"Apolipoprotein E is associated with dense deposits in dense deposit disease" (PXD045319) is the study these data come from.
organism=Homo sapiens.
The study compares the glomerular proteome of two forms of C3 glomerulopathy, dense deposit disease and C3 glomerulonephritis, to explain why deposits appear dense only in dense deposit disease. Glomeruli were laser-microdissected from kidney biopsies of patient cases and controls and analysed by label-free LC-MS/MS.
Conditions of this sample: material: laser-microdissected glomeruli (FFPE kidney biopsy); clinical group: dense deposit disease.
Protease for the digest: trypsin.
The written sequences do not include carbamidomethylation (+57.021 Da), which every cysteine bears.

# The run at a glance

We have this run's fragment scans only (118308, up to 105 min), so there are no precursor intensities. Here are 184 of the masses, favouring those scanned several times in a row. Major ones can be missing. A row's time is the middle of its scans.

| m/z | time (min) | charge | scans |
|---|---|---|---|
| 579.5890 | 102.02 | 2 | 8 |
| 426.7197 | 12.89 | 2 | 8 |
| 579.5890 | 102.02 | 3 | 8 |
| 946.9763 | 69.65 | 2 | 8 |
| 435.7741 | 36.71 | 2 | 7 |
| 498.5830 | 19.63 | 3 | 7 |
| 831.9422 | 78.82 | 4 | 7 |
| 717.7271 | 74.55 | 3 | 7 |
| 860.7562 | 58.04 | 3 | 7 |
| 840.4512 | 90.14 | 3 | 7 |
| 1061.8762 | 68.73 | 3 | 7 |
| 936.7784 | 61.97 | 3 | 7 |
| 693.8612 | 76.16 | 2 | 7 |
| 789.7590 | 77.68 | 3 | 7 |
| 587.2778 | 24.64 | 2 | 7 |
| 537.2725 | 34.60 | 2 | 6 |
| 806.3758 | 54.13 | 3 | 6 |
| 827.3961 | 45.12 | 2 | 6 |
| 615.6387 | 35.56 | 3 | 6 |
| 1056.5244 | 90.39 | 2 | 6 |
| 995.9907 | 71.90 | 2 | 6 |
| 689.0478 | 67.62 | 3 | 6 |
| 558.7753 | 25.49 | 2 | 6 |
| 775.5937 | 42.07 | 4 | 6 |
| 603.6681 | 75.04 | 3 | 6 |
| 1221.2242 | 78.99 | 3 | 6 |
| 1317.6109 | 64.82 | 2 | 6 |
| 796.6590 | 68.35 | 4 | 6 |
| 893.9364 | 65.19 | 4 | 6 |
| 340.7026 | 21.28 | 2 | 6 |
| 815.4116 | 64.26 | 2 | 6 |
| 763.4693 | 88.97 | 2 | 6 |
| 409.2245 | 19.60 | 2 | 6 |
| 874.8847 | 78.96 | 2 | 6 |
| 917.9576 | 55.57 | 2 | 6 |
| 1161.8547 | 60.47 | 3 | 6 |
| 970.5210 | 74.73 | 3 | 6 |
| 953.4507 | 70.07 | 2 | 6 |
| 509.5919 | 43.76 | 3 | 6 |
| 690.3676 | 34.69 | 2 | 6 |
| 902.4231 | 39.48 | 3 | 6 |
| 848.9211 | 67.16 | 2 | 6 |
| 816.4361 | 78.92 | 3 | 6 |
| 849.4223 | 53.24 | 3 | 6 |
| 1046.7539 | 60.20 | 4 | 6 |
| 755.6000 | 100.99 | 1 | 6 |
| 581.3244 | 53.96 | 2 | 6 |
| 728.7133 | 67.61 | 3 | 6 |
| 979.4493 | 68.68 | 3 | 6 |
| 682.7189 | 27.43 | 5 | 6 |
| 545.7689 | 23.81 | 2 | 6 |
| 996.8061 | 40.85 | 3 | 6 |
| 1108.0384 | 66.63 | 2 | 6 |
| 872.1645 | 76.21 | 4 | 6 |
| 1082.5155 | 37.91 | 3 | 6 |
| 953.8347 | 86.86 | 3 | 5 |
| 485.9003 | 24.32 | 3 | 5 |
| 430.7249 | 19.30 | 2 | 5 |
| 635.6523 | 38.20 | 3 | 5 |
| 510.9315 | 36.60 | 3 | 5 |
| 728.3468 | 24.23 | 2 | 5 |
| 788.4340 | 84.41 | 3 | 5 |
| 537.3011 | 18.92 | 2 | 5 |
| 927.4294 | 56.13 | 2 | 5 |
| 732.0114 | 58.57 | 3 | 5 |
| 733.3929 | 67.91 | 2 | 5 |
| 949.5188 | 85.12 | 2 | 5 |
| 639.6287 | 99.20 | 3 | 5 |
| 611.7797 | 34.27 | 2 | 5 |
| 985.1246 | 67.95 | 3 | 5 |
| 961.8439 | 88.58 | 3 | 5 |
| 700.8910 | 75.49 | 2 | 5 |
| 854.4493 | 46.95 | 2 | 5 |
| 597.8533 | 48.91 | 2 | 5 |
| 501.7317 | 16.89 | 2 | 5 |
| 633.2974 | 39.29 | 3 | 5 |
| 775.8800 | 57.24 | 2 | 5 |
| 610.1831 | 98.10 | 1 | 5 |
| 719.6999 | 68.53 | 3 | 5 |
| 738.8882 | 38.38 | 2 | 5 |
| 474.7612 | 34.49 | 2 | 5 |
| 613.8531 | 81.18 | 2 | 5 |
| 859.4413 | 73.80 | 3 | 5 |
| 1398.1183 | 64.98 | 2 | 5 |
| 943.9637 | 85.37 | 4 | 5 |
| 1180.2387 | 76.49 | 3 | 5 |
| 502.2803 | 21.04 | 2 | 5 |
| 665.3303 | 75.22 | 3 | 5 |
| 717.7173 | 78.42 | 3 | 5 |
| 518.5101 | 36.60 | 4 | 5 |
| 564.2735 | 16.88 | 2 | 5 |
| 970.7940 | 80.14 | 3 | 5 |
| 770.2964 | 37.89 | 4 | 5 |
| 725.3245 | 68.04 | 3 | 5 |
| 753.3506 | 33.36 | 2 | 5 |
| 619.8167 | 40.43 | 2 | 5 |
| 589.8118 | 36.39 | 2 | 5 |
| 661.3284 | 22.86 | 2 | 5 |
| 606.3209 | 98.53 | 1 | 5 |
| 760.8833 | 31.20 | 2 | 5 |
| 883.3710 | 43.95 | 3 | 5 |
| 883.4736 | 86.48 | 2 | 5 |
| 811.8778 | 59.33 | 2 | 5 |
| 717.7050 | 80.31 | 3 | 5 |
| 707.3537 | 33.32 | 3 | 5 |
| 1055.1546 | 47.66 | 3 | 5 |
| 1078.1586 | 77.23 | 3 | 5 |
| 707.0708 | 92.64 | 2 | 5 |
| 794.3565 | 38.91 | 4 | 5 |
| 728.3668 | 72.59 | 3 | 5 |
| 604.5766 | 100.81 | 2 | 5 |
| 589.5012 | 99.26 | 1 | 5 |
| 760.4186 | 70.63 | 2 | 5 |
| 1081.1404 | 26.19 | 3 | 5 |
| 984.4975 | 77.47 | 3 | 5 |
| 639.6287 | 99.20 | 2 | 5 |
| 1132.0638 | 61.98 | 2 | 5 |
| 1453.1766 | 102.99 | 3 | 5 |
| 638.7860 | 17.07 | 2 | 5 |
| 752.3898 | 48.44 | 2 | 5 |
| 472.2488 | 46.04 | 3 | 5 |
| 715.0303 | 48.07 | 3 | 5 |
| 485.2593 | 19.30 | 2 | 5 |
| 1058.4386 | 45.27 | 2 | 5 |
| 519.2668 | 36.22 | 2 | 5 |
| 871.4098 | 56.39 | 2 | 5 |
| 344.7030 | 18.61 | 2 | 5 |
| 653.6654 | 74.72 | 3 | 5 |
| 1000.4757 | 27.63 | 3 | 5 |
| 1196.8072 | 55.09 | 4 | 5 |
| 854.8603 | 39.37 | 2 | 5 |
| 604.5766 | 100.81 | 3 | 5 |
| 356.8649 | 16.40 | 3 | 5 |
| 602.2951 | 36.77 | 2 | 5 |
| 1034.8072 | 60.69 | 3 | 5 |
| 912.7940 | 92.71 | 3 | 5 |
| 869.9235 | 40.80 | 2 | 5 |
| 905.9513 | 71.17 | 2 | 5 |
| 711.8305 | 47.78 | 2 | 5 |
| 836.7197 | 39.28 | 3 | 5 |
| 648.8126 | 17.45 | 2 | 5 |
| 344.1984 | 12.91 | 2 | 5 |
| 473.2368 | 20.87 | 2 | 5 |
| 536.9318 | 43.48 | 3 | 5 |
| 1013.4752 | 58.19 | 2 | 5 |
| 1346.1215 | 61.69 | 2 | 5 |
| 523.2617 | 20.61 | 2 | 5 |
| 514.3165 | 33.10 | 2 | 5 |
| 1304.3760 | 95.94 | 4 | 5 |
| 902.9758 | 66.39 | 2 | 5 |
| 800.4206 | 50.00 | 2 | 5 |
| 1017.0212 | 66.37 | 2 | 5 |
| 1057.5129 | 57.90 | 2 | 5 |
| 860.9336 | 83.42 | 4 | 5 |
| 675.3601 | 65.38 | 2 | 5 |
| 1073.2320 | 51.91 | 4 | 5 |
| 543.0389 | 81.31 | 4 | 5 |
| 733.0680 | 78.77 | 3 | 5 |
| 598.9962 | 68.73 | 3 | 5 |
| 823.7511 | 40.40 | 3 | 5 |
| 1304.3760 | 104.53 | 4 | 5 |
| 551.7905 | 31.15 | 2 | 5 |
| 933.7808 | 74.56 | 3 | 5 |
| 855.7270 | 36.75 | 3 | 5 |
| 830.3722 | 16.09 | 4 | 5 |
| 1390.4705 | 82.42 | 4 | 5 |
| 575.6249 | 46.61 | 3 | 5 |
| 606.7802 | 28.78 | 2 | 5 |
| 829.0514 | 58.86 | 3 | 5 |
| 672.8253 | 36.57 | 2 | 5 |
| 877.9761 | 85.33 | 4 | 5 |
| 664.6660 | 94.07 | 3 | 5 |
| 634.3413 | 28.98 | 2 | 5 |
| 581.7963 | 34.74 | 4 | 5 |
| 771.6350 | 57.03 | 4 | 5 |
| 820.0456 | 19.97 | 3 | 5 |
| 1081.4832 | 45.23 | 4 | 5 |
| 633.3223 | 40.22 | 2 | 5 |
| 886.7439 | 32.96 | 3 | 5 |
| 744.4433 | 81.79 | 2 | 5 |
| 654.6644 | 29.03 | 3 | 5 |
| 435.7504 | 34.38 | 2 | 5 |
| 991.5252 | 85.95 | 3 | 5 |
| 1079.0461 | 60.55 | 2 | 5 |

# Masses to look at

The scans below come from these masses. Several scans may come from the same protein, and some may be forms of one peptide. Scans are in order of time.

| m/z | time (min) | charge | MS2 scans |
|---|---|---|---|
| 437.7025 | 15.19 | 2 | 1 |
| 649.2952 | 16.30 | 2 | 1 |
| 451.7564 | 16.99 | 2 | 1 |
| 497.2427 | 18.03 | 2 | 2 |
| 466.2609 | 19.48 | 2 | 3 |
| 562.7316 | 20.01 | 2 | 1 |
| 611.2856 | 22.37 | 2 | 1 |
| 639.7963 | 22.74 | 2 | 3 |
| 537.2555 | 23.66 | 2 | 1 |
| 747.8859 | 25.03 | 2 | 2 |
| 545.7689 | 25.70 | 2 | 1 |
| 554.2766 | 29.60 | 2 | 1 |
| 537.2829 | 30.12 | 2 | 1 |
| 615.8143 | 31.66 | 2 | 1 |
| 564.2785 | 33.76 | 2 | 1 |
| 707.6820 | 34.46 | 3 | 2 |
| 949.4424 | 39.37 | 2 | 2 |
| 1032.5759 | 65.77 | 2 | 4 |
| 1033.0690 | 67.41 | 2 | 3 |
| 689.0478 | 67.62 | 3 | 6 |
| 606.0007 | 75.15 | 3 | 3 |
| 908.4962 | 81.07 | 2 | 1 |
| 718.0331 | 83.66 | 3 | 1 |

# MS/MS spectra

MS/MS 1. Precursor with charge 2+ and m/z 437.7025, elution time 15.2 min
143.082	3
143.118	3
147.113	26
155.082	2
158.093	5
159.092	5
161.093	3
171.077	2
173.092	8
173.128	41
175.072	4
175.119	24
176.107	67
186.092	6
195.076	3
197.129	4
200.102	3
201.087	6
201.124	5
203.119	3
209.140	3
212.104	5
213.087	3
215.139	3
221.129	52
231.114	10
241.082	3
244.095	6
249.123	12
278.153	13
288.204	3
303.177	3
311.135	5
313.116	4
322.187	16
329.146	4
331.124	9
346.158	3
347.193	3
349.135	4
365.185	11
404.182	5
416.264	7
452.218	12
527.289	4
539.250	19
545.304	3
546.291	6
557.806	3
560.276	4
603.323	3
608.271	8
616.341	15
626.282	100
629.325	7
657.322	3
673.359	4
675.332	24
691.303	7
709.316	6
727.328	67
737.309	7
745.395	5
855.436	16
Peak annotations: 147.113 (y1); 278.153 (y2); 365.185 (y3); 452.218 (y4); 539.250 (y5); 626.282 (y6); 727.328 (y7); 249.123 (b2); 608.271 (y6-H2O); 709.316 (y7-H2O); 231.114 (b2-H2O); 221.129 (a2); 175.072 (internal-SS); 349.135 (internal-SSSS)
Top hit: FTSSSSMK - 99%

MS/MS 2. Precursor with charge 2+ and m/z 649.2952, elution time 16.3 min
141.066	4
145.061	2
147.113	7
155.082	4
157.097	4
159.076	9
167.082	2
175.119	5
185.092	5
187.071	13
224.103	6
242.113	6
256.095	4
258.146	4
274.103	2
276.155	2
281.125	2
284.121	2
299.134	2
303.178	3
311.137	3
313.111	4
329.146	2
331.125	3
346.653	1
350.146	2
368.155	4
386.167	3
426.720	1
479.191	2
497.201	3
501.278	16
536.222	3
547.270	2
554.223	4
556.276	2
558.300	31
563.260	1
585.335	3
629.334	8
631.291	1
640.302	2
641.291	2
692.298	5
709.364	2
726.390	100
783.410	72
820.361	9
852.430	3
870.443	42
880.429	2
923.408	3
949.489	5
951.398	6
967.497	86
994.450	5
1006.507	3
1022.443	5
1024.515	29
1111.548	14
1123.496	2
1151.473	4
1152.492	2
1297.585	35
Peak annotations: 147.113 (y1); 276.155 (y2); 563.260 (b4); 692.298 (b5); 346.653 (b5^2); 820.361 (b6); 951.398 (b7); 1022.443 (b8); 1151.473 (b9); 258.146 (y2-H2O); 923.408 (a7); 1297.585 (precursor)
Top hit: RDQYEQMAEK - 80%; else none of these - 20%

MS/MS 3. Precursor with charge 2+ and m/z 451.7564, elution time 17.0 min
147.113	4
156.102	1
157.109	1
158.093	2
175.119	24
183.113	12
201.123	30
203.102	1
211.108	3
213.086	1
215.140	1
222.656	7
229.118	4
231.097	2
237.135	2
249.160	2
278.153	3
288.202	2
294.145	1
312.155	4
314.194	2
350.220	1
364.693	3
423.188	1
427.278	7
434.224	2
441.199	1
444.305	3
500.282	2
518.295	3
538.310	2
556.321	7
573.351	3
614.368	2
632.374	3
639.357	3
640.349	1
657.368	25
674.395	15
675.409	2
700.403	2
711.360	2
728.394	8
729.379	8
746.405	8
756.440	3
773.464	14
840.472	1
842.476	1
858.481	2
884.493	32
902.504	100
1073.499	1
Peak annotations: 175.119 (y1); 444.305 (y3); 573.351 (y4); 674.395 (y5); 773.464 (y6); 229.118 (b2); 728.394 (b6); 157.109 (y1-H2O); 158.093 (y1-NH3); 314.194 (y2-NH3); 427.278 (y3-NH3); 556.321 (y4-NH3); 657.368 (y5-NH3); 756.440 (y6-NH3); 211.108 (b2-H2O); 312.155 (b3-H2O); 441.199 (b4-H2O); 201.123 (a2); 700.403 (a6); 902.504 (precursor); 203.102 (internal-TE-CO); 213.086 (internal-TE-H2O); 231.097 (internal-TE); 500.282 (internal-TELR)
Top hit: EVTELRR - 99%

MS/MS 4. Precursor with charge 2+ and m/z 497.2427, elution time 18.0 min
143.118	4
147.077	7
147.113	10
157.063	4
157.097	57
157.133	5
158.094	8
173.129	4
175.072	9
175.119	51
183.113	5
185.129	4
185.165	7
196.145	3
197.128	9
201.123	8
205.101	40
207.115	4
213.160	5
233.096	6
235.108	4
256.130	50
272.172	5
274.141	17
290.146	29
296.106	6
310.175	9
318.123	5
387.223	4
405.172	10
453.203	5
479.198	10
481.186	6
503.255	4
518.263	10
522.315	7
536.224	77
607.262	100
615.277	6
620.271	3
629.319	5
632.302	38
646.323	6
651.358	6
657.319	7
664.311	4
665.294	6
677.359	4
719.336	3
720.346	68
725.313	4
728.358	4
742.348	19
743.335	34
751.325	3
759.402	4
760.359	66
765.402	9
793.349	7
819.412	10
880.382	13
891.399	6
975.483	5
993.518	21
Peak annotations: 175.119 (y1); 479.198 (y4); 536.224 (y5); 607.262 (y6); 720.346 (y7); 819.412 (y8); 175.072 (b2); 274.141 (b3); 387.223 (b4); 158.094 (y1-NH3); 318.123 (y2-NH3); 157.063 (b2-H2O); 256.130 (b3-H2O); 147.077 (a2); 157.133 (internal-LA-CO); 185.129 (internal-LA); 185.165 (internal-VL-CO); 213.160 (internal-VL)
Top hit: SSVLAGGSCR - 99%

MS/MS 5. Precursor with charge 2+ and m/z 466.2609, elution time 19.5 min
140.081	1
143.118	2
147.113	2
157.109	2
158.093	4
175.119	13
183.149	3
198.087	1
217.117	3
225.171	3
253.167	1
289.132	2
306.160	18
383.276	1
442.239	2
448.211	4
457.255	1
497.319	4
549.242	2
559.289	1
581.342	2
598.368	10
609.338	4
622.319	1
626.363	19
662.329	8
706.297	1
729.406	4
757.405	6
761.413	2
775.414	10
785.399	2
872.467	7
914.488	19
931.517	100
Peak annotations: 175.119 (y1); 306.160 (y2); 549.242 (y4); 662.329 (y5); 775.414 (y6); 383.276 (b3); 497.319 (b4); 626.363 (b5); 757.405 (b6); 157.109 (y1-H2O); 158.093 (y1-NH3); 289.132 (y2-NH3); 253.167 (b2-NH3); 609.338 (b5-NH3); 598.368 (a5); 729.406 (a6); 457.255 (precursor-H2O^2); 931.517 (precursor)
Top hit: RILNEMR - 99%

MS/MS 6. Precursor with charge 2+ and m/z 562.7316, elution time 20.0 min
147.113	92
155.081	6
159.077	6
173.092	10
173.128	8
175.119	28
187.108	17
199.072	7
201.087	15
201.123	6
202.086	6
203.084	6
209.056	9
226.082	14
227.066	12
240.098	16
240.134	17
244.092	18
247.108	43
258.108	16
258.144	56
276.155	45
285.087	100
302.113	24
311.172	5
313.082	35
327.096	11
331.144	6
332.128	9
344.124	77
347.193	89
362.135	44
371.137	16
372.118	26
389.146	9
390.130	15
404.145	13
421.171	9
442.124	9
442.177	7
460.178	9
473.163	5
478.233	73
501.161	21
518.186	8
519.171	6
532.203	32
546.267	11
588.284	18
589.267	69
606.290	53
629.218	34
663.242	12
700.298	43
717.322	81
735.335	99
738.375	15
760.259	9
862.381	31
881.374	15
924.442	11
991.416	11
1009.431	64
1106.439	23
Peak annotations: -
Top hit: unknown

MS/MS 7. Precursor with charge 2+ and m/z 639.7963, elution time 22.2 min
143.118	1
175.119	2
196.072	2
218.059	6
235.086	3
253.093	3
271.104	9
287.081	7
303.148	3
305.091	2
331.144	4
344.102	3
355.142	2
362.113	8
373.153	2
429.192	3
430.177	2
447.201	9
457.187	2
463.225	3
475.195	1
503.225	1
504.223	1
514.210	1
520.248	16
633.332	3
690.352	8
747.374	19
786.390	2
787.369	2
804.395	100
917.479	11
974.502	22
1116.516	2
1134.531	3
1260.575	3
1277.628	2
Peak annotations: 175.119 (y1); 463.225 (y5); 520.248 (y6); 633.332 (y7); 690.352 (y8); 747.374 (y9); 804.395 (y10); 917.479 (y11); 974.502 (y12); 1134.531 (y13); 305.091 (b3); 362.113 (b4); 475.195 (b5); 503.225 (y6-NH3); 786.390 (y10-H2O); 787.369 (y10-NH3); 1116.516 (y13-H2O); 287.081 (b3-H2O); 344.102 (b4-H2O); 457.187 (b5-H2O); 514.210 (b6-H2O); 447.201 (a5); 218.059 (internal-CG); 331.144 (internal-CGI)
Top hit: GSCGIGGGIGGGSSR - 99%

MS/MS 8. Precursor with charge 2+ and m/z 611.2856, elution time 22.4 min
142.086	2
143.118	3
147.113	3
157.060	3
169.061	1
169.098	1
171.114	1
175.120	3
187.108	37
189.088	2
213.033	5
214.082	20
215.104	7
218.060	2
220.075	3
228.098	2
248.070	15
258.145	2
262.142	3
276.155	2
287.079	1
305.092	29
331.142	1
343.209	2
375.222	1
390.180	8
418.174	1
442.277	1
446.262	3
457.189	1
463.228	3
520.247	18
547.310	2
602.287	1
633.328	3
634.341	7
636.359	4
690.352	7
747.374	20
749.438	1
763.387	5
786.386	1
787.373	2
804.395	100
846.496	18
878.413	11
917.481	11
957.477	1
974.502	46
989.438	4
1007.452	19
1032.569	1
Compared with scan 7, this peptide measures about 57.02 Da lighter. The peaks in common include scan 7's y5, y6, y7, y8, y9, y10, y11 and y12. Shifted by that mass: scan 7's b3 to 248.070 (b2 here), b4 to 305.092 (b3 here), b5 to 418.174 (b4 here).
Peak annotations: 175.120 (y1); 463.228 (y5); 520.247 (y6); 633.328 (y7); 690.352 (y8); 747.374 (y9); 804.395 (y10); 917.481 (y11); 974.502 (y12); 248.070 (b2); 305.092 (b3); 418.174 (b4); 786.386 (y10-H2O); 787.373 (y10-NH3); 957.477 (y12-NH3); 287.079 (b3-H2O); 457.189 (b5-H2O); 220.075 (a2); 390.180 (a4); 143.118 (internal-GI-CO); 171.114 (internal-GI); 218.060 (internal-CG); 331.142 (internal-CGI)
Top hit: SCGIGGGIGGGSSR - 99%

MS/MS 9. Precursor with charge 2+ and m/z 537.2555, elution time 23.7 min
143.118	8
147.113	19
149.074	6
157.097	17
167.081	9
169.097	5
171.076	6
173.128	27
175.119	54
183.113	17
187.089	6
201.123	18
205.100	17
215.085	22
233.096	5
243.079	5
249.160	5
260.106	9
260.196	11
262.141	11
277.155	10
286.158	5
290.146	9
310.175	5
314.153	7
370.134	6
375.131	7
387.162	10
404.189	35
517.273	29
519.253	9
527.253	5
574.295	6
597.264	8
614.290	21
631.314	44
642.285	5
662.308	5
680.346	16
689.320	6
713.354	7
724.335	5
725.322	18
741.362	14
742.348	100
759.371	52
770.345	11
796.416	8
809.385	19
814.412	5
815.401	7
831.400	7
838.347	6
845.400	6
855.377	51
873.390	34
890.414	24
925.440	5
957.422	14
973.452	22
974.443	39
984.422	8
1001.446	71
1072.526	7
Peak annotations: -
Top hit: none found

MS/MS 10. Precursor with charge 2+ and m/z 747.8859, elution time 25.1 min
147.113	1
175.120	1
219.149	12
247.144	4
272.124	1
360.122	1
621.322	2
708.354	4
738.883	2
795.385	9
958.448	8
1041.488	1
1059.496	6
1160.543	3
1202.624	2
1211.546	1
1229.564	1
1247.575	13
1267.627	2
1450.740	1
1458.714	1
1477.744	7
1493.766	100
Peak annotations: 175.120 (y1); 1267.627 (y13); 738.883 (precursor-H2O^2)
Top hit: RAPSTYGGGLSVSSR - 60%; else none of these - 40%

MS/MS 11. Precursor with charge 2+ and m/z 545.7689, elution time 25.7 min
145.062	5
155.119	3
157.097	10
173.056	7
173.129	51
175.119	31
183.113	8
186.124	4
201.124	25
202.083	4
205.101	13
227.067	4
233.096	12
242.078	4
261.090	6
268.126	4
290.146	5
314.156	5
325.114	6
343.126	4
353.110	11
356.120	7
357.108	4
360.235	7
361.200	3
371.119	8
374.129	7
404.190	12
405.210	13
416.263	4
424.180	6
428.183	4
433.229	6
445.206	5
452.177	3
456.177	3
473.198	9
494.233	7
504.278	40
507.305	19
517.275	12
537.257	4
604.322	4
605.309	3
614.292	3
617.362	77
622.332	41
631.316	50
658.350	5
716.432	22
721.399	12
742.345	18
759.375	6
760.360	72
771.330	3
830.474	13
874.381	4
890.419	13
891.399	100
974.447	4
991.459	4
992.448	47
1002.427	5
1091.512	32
Peak annotations: 175.119 (y1); 290.146 (y2); 404.190 (y3); 517.275 (y4); 631.316 (y5); 759.375 (y6); 890.419 (y7); 991.459 (y8); 201.124 (b2); 614.292 (y5-NH3); 742.345 (y6-NH3); 974.447 (y8-NH3); 183.113 (b2-H2O); 314.156 (b3-H2O); 173.129 (a2); 537.257 (precursor-NH3^2)
Top hit: VTMQNLNDR - 99%
Probable second peptide in the scan: DGSNVIVTER, 2+, precursor 545.28. Ions: 173.056 (b2); 374.129 (b4); 405.210 (y3); 473.198 (b5); 504.278 (y4); 617.362 (y5); 716.432 (y6); 830.474 (y7)

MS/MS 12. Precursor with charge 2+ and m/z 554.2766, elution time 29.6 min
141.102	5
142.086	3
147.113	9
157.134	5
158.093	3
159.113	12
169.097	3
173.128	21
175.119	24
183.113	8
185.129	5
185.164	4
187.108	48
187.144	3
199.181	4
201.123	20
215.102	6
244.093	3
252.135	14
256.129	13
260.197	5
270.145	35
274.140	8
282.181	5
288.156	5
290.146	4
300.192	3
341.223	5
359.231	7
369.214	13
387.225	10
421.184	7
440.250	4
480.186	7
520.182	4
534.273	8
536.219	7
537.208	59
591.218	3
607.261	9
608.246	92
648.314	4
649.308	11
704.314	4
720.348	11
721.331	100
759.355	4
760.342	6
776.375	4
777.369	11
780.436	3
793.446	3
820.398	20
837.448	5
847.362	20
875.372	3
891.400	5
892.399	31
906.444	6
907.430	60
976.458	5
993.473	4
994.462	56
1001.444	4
Peak annotations: -
Top hit: unidentified

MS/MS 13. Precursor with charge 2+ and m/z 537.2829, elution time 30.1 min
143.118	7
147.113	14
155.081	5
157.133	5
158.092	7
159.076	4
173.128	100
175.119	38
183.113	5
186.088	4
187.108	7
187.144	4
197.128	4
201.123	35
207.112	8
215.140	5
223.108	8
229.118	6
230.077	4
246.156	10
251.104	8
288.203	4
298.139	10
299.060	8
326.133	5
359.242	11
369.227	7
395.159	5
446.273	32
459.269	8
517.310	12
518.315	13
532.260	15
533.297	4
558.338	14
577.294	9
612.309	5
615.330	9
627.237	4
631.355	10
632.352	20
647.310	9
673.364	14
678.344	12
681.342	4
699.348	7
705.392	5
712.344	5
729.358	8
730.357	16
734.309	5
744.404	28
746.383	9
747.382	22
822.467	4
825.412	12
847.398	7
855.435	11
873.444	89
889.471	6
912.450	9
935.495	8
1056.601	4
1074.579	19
Peak annotations: 175.119 (y1); 288.203 (y2); 459.269 (y4); 558.338 (y5); 673.364 (y6); 744.404 (y7); 873.444 (y8); 201.123 (b2); 158.092 (y1-NH3); 855.435 (y8-H2O); 183.113 (b2-H2O); 173.128 (a2); 229.118 (internal-VE)
Top hit: TVEADVNGLR - 99%

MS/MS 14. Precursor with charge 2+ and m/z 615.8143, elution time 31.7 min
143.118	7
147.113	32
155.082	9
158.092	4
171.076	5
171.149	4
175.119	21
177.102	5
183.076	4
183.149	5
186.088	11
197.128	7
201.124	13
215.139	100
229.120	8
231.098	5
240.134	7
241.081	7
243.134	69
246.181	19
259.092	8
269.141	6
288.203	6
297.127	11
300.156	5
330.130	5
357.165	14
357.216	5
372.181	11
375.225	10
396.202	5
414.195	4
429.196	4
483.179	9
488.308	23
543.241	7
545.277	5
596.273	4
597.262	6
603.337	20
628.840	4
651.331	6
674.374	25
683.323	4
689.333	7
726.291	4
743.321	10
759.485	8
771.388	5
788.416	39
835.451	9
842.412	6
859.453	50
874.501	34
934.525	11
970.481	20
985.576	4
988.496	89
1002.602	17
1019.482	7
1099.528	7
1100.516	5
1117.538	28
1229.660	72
Peak annotations: 147.113 (y1); 246.181 (y2); 375.225 (y3); 488.308 (y4); 603.337 (y5); 674.374 (y6); 788.416 (y7); 859.453 (y8); 988.496 (y9); 1117.538 (y10); 243.134 (b2); 372.181 (b3); 743.321 (b7); 357.216 (y3-H2O); 771.388 (y7-NH3); 970.481 (y9-H2O); 1099.528 (y10-H2O); 1100.516 (y10-NH3); 726.291 (b7-NH3); 215.139 (a2); 158.092 (internal-AN-CO); 186.088 (internal-AN); 201.124 (internal-DL-CO); 229.120 (internal-DL); 231.098 (internal-EE-CO); 241.081 (internal-EE-H2O); 259.092 (internal-EE); 300.156 (internal-ADL); 330.130 (internal-EEA); 429.196 (internal-ADLE)
Top hit: LEEANADLEVK - 99%

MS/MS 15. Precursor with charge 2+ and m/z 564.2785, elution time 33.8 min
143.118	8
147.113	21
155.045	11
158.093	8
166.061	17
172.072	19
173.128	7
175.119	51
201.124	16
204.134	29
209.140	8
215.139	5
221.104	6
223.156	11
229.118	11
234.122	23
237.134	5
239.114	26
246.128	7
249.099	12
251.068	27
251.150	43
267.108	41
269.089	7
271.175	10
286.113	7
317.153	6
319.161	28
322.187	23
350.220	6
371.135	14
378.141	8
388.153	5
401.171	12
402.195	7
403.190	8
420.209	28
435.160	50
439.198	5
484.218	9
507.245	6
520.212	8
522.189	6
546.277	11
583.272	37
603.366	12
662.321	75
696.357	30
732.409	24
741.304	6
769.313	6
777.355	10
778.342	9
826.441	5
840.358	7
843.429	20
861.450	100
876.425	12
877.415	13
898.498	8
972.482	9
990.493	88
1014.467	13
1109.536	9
Peak annotations: 175.119 (y1); 603.366 (y5); 732.409 (y6); 861.450 (y7); 990.493 (y8); 267.108 (b2); 769.313 (b6); 840.358 (b7); 158.093 (y1-NH3); 271.175 (y2-NH3); 843.429 (y7-H2O); 972.482 (y8-H2O); 249.099 (b2-H2O); 378.141 (b3-H2O); 239.114 (a2)
Top hit: HEEEMLALR - 99%

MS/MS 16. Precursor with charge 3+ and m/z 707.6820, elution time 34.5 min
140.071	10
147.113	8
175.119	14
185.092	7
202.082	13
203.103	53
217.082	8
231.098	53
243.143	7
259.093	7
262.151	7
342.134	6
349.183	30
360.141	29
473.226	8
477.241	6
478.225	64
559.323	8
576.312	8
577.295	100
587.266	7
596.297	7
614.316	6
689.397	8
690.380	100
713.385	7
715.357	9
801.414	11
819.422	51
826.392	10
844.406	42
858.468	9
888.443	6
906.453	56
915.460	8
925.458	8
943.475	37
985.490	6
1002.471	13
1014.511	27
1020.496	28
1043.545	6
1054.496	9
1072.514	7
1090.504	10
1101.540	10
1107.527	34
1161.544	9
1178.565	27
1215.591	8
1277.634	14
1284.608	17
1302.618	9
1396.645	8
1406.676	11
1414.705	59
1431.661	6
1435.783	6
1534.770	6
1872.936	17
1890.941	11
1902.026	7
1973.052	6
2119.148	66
Peak annotations: 175.119 (y1); 262.151 (y2); 349.183 (y3); 478.225 (y4); 577.295 (y5); 690.380 (y6); 819.422 (y7); 906.453 (y8); 1020.496 (y9); 1107.527 (y10); 1178.565 (y11); 1277.634 (y12); 1406.676 (y13); 1534.770 (y14); 1890.941 (y17); 231.098 (b2); 360.141 (b3); 473.226 (b4); 587.266 (b5); 715.357 (b6); 844.406 (b7); 943.475 (b8); 1014.511 (b9); 1101.540 (b10); 1215.591 (b11); 1302.618 (b12); 1431.661 (b13); 801.414 (y7-H2O); 888.443 (y8-H2O); 1090.504 (y10-NH3); 1161.544 (y11-NH3); 1872.936 (y17-H2O); 342.134 (b3-H2O); 826.392 (b7-H2O); 925.458 (b8-H2O); 1284.608 (b12-H2O); 203.103 (a2); 202.082 (internal-SN); 217.082 (internal-SE); 259.093 (internal-EE)
Top hit: TEELNKEVASNSELVQ[Deamidated]SSR - 99%

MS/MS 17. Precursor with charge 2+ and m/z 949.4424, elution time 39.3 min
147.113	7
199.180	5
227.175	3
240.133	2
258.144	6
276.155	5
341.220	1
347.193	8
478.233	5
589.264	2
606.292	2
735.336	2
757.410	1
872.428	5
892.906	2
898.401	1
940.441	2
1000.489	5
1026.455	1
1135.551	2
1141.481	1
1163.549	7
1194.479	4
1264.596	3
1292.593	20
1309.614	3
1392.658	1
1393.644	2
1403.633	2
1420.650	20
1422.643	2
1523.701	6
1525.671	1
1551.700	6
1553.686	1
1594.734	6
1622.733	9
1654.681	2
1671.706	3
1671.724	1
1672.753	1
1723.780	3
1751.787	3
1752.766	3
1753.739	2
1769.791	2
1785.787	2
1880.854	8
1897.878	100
Peak annotations: 147.113 (y1); 276.155 (y2); 347.193 (y3); 478.233 (y4); 606.292 (y5); 735.336 (y6); 898.401 (y7); 1026.455 (y8); 1141.481 (y9); 1671.706 (y13); 892.906 (y14^2); 227.175 (b2); 341.220 (b3); 757.410 (b6); 872.428 (b7); 1000.489 (b8); 1163.549 (b9); 1292.593 (b10); 1420.650 (b11); 1551.700 (b12); 1622.733 (b13); 1751.787 (b14); 258.144 (y2-H2O); 589.264 (y5-NH3); 1654.681 (y13-NH3); 1403.633 (b11-NH3); 199.180 (a2); 1135.551 (a9); 1264.596 (a10); 1392.658 (a11); 1523.701 (a12); 1594.734 (a13); 1723.780 (a14); 940.441 (precursor-H2O^2); 1897.878 (precursor)
Top hit: ILNEMRDQYEQMAEK - 99%

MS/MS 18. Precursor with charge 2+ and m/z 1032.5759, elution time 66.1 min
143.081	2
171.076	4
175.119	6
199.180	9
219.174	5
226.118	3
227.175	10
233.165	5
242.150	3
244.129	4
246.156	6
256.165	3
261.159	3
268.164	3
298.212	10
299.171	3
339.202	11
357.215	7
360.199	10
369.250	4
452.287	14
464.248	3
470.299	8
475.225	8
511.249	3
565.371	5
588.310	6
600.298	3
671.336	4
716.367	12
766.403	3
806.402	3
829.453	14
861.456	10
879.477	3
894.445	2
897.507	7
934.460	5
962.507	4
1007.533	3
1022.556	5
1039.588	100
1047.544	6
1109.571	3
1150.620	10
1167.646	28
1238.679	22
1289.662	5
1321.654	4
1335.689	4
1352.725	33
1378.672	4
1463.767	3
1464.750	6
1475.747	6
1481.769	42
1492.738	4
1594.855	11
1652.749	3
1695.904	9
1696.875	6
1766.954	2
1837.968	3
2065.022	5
Peak annotations: 175.119 (y1); 246.156 (y2); 360.199 (y3); 475.225 (y4); 588.310 (y5); 716.367 (y6); 829.453 (y7); 1039.588 (y9); 1167.646 (y10); 1238.679 (y11); 1352.725 (y12); 1481.769 (y13); 1594.855 (y14); 1695.904 (y15); 1766.954 (y16); 1837.968 (y17); 227.175 (b2); 298.212 (b3); 369.250 (b4); 470.299 (b5); 897.507 (b9); 1022.556 (y9-NH3); 1150.620 (y10-NH3); 1335.689 (y12-NH3); 1463.767 (y13-H2O); 1464.750 (y13-NH3); 452.287 (b5-H2O); 565.371 (b6-H2O); 199.180 (a2); 143.081 (internal-AA); 226.118 (internal-QP); 244.129 (internal-AAT); 256.165 (internal-IAA); 339.202 (internal-QPI); 357.215 (internal-IAAT)
Top hit: IIAATIENAQPILQIDNAR - 99%
Probable second peptide in the scan: LQGINCGPDFTPSFANLGR, 2+, precursor 1032.50. Ions: 242.150 (b2); 299.171 (b3); 861.456 (y8); 962.507 (y9); 1109.571 (y10); 1321.654 (y12); 1378.672 (y13); 1652.749 (y15)

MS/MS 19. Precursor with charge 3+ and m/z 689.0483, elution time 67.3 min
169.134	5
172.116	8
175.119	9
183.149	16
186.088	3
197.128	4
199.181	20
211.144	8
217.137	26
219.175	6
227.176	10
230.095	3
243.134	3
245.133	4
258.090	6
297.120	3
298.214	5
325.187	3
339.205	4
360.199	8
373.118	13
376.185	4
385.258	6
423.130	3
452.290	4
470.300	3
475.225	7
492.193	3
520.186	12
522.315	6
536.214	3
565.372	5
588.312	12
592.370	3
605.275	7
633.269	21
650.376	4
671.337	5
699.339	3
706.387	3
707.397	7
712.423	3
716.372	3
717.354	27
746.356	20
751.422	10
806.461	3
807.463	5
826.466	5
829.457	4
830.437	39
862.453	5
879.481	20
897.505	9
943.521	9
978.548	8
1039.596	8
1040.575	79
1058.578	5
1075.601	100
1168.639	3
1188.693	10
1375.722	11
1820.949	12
Relative to scan 18, the neutral mass is about 0.99 Da heavier. The peaks in common include scan 18's b2, b3, b5, b9, y1, y3, y4 and y5. Moved by the same mass: scan 18's y6 to 717.354, y7 to 830.437, y9 to 1040.575, y10 to 1168.639.
Peak annotations: 175.119 (y1); 360.199 (y3); 475.225 (y4); 588.312 (y5); 717.354 (y6); 830.437 (y7); 943.521 (y8); 1040.575 (y9); 1168.639 (y10); 227.176 (b2); 298.214 (b3); 470.300 (b5); 712.423 (b7); 826.466 (b8); 897.505 (b9); 699.339 (y6-H2O); 1820.949 (y17-H2O); 452.290 (b5-H2O); 565.372 (b6-H2O); 199.181 (a2); 183.149 (internal-PI-CO); 186.088 (internal-NA); 211.144 (internal-PI); 243.134 (internal-IE); 339.205 (internal-QPI)
Top hit: IIAATIENAQPILQ[Deamidated]IDNAR - 99%

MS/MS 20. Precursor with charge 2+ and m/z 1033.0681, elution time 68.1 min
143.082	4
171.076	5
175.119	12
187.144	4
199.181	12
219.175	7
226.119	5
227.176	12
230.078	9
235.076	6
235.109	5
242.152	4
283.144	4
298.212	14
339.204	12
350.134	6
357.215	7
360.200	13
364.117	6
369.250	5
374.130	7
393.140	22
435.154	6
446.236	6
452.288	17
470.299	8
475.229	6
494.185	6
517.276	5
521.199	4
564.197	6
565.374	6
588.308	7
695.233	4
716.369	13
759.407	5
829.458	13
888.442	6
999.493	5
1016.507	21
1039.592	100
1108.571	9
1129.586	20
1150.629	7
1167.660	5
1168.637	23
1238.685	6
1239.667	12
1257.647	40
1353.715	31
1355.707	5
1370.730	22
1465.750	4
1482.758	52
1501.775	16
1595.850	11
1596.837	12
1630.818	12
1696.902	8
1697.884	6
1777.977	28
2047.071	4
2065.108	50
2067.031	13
Same neutral mass as scan 19, at another charge. A modification may sit on another residue here, which would move the fragments between the two sites. Recurring here: scan 19's b2, b3, b5, y1, y3, y4, y5 and y10.
Peak annotations: 175.119 (y1); 360.200 (y3); 475.229 (y4); 588.308 (y5); 716.369 (y6); 829.458 (y7); 1039.592 (y9); 1168.637 (y10); 1239.667 (y11); 1353.715 (y12); 1482.758 (y13); 1595.850 (y14); 1696.902 (y15); 227.176 (b2); 298.212 (b3); 369.250 (b4); 470.299 (b5); 1150.629 (y10-H2O); 452.288 (b5-H2O); 565.374 (b6-H2O); 199.181 (a2); 143.082 (internal-AA); 230.078 (internal-DN); 242.152 (internal-LQ); 357.215 (internal-IAAT)
Top hit: IIAATIENAQ[Deamidated]PILQIDNAR - 85%; else IIAATIEN[Deamidated]AQPILQIDNAR - 15%

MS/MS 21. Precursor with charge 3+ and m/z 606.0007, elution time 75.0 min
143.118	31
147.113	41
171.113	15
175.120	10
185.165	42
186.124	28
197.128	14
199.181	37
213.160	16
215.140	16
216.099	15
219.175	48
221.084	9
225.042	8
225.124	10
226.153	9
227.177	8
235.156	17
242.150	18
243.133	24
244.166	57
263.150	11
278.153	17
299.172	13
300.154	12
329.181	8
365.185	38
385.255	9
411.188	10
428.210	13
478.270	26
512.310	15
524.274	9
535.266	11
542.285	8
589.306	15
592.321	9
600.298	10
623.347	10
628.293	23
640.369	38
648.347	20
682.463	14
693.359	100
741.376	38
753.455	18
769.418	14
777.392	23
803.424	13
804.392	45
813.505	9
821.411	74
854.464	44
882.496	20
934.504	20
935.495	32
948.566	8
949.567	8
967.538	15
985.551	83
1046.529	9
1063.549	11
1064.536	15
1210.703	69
Peak annotations: 147.113 (y1); 278.153 (y2); 365.185 (y3); 478.270 (y4); 693.359 (y6); 821.411 (y7); 934.504 (y8); 1063.549 (y9); 213.160 (b2); 640.369 (b6); 753.455 (b7); 882.496 (b8); 589.306 (y5-NH3); 804.392 (y7-NH3); 1046.529 (y9-NH3); 623.347 (b6-NH3); 185.165 (a2); 299.172 (internal-LQG); 300.154 (internal-GLE); 329.181 (internal-LQS)
Top hit: VLQGLEIELQSQLSMK - 99%

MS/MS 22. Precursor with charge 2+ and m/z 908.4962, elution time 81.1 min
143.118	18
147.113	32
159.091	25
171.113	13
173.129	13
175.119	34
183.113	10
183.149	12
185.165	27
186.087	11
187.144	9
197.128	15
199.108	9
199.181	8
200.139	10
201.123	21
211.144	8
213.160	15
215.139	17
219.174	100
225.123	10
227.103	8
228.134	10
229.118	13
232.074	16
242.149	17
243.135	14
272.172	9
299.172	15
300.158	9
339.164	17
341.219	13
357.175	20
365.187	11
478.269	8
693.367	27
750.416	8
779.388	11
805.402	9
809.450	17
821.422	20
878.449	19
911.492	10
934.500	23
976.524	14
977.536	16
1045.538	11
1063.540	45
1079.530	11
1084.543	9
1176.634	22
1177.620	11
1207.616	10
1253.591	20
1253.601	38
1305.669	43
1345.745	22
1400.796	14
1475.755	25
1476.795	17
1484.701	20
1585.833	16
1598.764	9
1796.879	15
Same neutral mass as scan 21, at another charge, but 6 min later. Shared peaks include scan 21's b2, y1, y3, y4, y6, y7, y8 and y9.
Peak annotations: 147.113 (y1); 365.187 (y3); 478.269 (y4); 693.367 (y6); 821.422 (y7); 934.500 (y8); 1063.540 (y9); 1176.634 (y10); 1305.669 (y11); 1475.755 (y13); 213.160 (b2); 341.219 (b3); 1045.538 (y9-H2O); 1585.833 (y14-H2O); 185.165 (a2); 299.172 (internal-LQG); 300.158 (internal-GLE)
Top hit: VLQGLEIELQSQLSMK - 99%

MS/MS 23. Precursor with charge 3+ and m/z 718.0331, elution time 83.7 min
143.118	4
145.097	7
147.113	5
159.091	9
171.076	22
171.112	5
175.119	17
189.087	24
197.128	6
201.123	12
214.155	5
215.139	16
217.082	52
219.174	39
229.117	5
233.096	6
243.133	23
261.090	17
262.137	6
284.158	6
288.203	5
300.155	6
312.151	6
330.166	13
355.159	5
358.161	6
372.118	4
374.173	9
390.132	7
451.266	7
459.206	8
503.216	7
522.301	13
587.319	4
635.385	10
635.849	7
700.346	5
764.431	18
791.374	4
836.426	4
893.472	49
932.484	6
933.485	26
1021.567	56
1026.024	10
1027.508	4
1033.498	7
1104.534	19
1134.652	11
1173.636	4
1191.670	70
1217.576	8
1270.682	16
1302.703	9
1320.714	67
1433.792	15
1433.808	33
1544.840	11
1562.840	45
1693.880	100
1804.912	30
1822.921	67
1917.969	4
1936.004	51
Peak annotations: 175.119 (y1); 288.203 (y2); 451.266 (y3); 522.301 (y4); 635.385 (y5); 764.431 (y6); 893.472 (y7); 1021.567 (y8); 1134.652 (y9); 1191.670 (y10); 1320.714 (y11); 1433.792 (y12); 1562.840 (y13); 1693.880 (y14); 1822.921 (y15); 1936.004 (y16); 1026.024 (y17^2); 217.082 (b2); 330.166 (b3); 459.206 (b4); 1302.703 (y11-H2O); 1544.840 (y13-H2O); 1804.912 (y15-H2O); 312.151 (b3-H2O); 189.087 (a2); 143.118 (internal-GL-CO); 171.112 (internal-GL); 201.123 (internal-DL-CO); 215.139 (internal-LE-CO); 229.117 (internal-DL); 233.096 (internal-EM-CO); 243.133 (internal-LE); 261.090 (internal-EM); 300.155 (internal-IEG); 358.161 (internal-DLE); 374.173 (internal-LEM); 390.132 (internal-EMQ[Deamidated]); 503.216 (internal-LEMQ[Deamidated])
Top hit: TDLEMQ[Deamidated]IEGLKEELAYLR - 98%

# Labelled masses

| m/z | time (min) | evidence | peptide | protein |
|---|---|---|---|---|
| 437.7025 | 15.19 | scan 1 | FTSSSSMK | KRT16 (or a close relative), a contaminant |
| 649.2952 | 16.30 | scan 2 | RDQYEQMAEK (uncertain) | KRT16 (or a close relative), a contaminant, if the peptide is right |
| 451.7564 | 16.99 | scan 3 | EVTELRR | KRT16 (or a close relative), a contaminant |
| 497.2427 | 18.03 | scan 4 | SSVLAGGSCR | KRT16 (or a close relative), a contaminant |
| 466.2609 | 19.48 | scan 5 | RILNEMR | KRT16 (or a close relative), a contaminant |
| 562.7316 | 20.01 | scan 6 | no label | - |
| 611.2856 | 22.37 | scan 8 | SCGIGGGIGGGSSR | KRT16 (or a close relative), a contaminant |
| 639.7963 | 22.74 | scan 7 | GSCGIGGGIGGGSSR | KRT16 (or a close relative), a contaminant |
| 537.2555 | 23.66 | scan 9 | no label | - |
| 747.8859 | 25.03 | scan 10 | RAPSTYGGGLSVSSR (uncertain) | KRT16 (or a close relative), a contaminant, if the peptide is right |
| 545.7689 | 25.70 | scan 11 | VTMQNLNDR | KRT16 (or a close relative), a contaminant |
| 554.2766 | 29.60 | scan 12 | no label | - |
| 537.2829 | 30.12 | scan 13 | TVEADVNGLR | KRT16 (or a close relative), a contaminant |
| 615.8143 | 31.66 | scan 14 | LEEANADLEVK | KRT16 (or a close relative), a contaminant |
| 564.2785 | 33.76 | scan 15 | HEEEMLALR | KRT16 (or a close relative), a contaminant |
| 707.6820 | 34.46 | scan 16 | TEELNKEVASNSELVQ[Deamidated]SSR | KRT16 (or a close relative), a contaminant |
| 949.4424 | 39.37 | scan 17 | ILNEMRDQYEQMAEK | KRT16 (or a close relative), a contaminant |
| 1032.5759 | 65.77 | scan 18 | IIAATIENAQPILQIDNAR | KRT16 (or a close relative), a contaminant |
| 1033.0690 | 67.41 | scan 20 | IIAATIENAQ[Deamidated]PILQIDNAR (site uncertain) | KRT16 (or a close relative), a contaminant |
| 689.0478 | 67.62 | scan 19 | IIAATIENAQPILQ[Deamidated]IDNAR | KRT16 (or a close relative), a contaminant |
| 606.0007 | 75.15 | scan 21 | VLQGLEIELQSQLSMK | KRT16 (or a close relative), a contaminant |
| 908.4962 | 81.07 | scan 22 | VLQGLEIELQSQLSMK | KRT16 (or a close relative), a contaminant |
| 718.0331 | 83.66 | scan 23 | TDLEMQ[Deamidated]IEGLKEELAYLR | KRT16 (or a close relative), a contaminant |

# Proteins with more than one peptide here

- Scans 1, 3, 4, 5, 7, 8, 11, 13, 14, 15, 16, 17, 18, 19, 20, 21, 22 and 23: 15 peptides of Keratin, type I cytoskeletal 16 (KRT16, P08779), a common contaminant. These scans cover residues 8-30, 32-41, 119-127, 138-148, 178-196, 215-224, 235-252, 255-263, 284-299, 312-330 and 332-354 of its 473 residues. 8 of the peptides could also come from a close relative. Scans 2 and 10 may belong here too.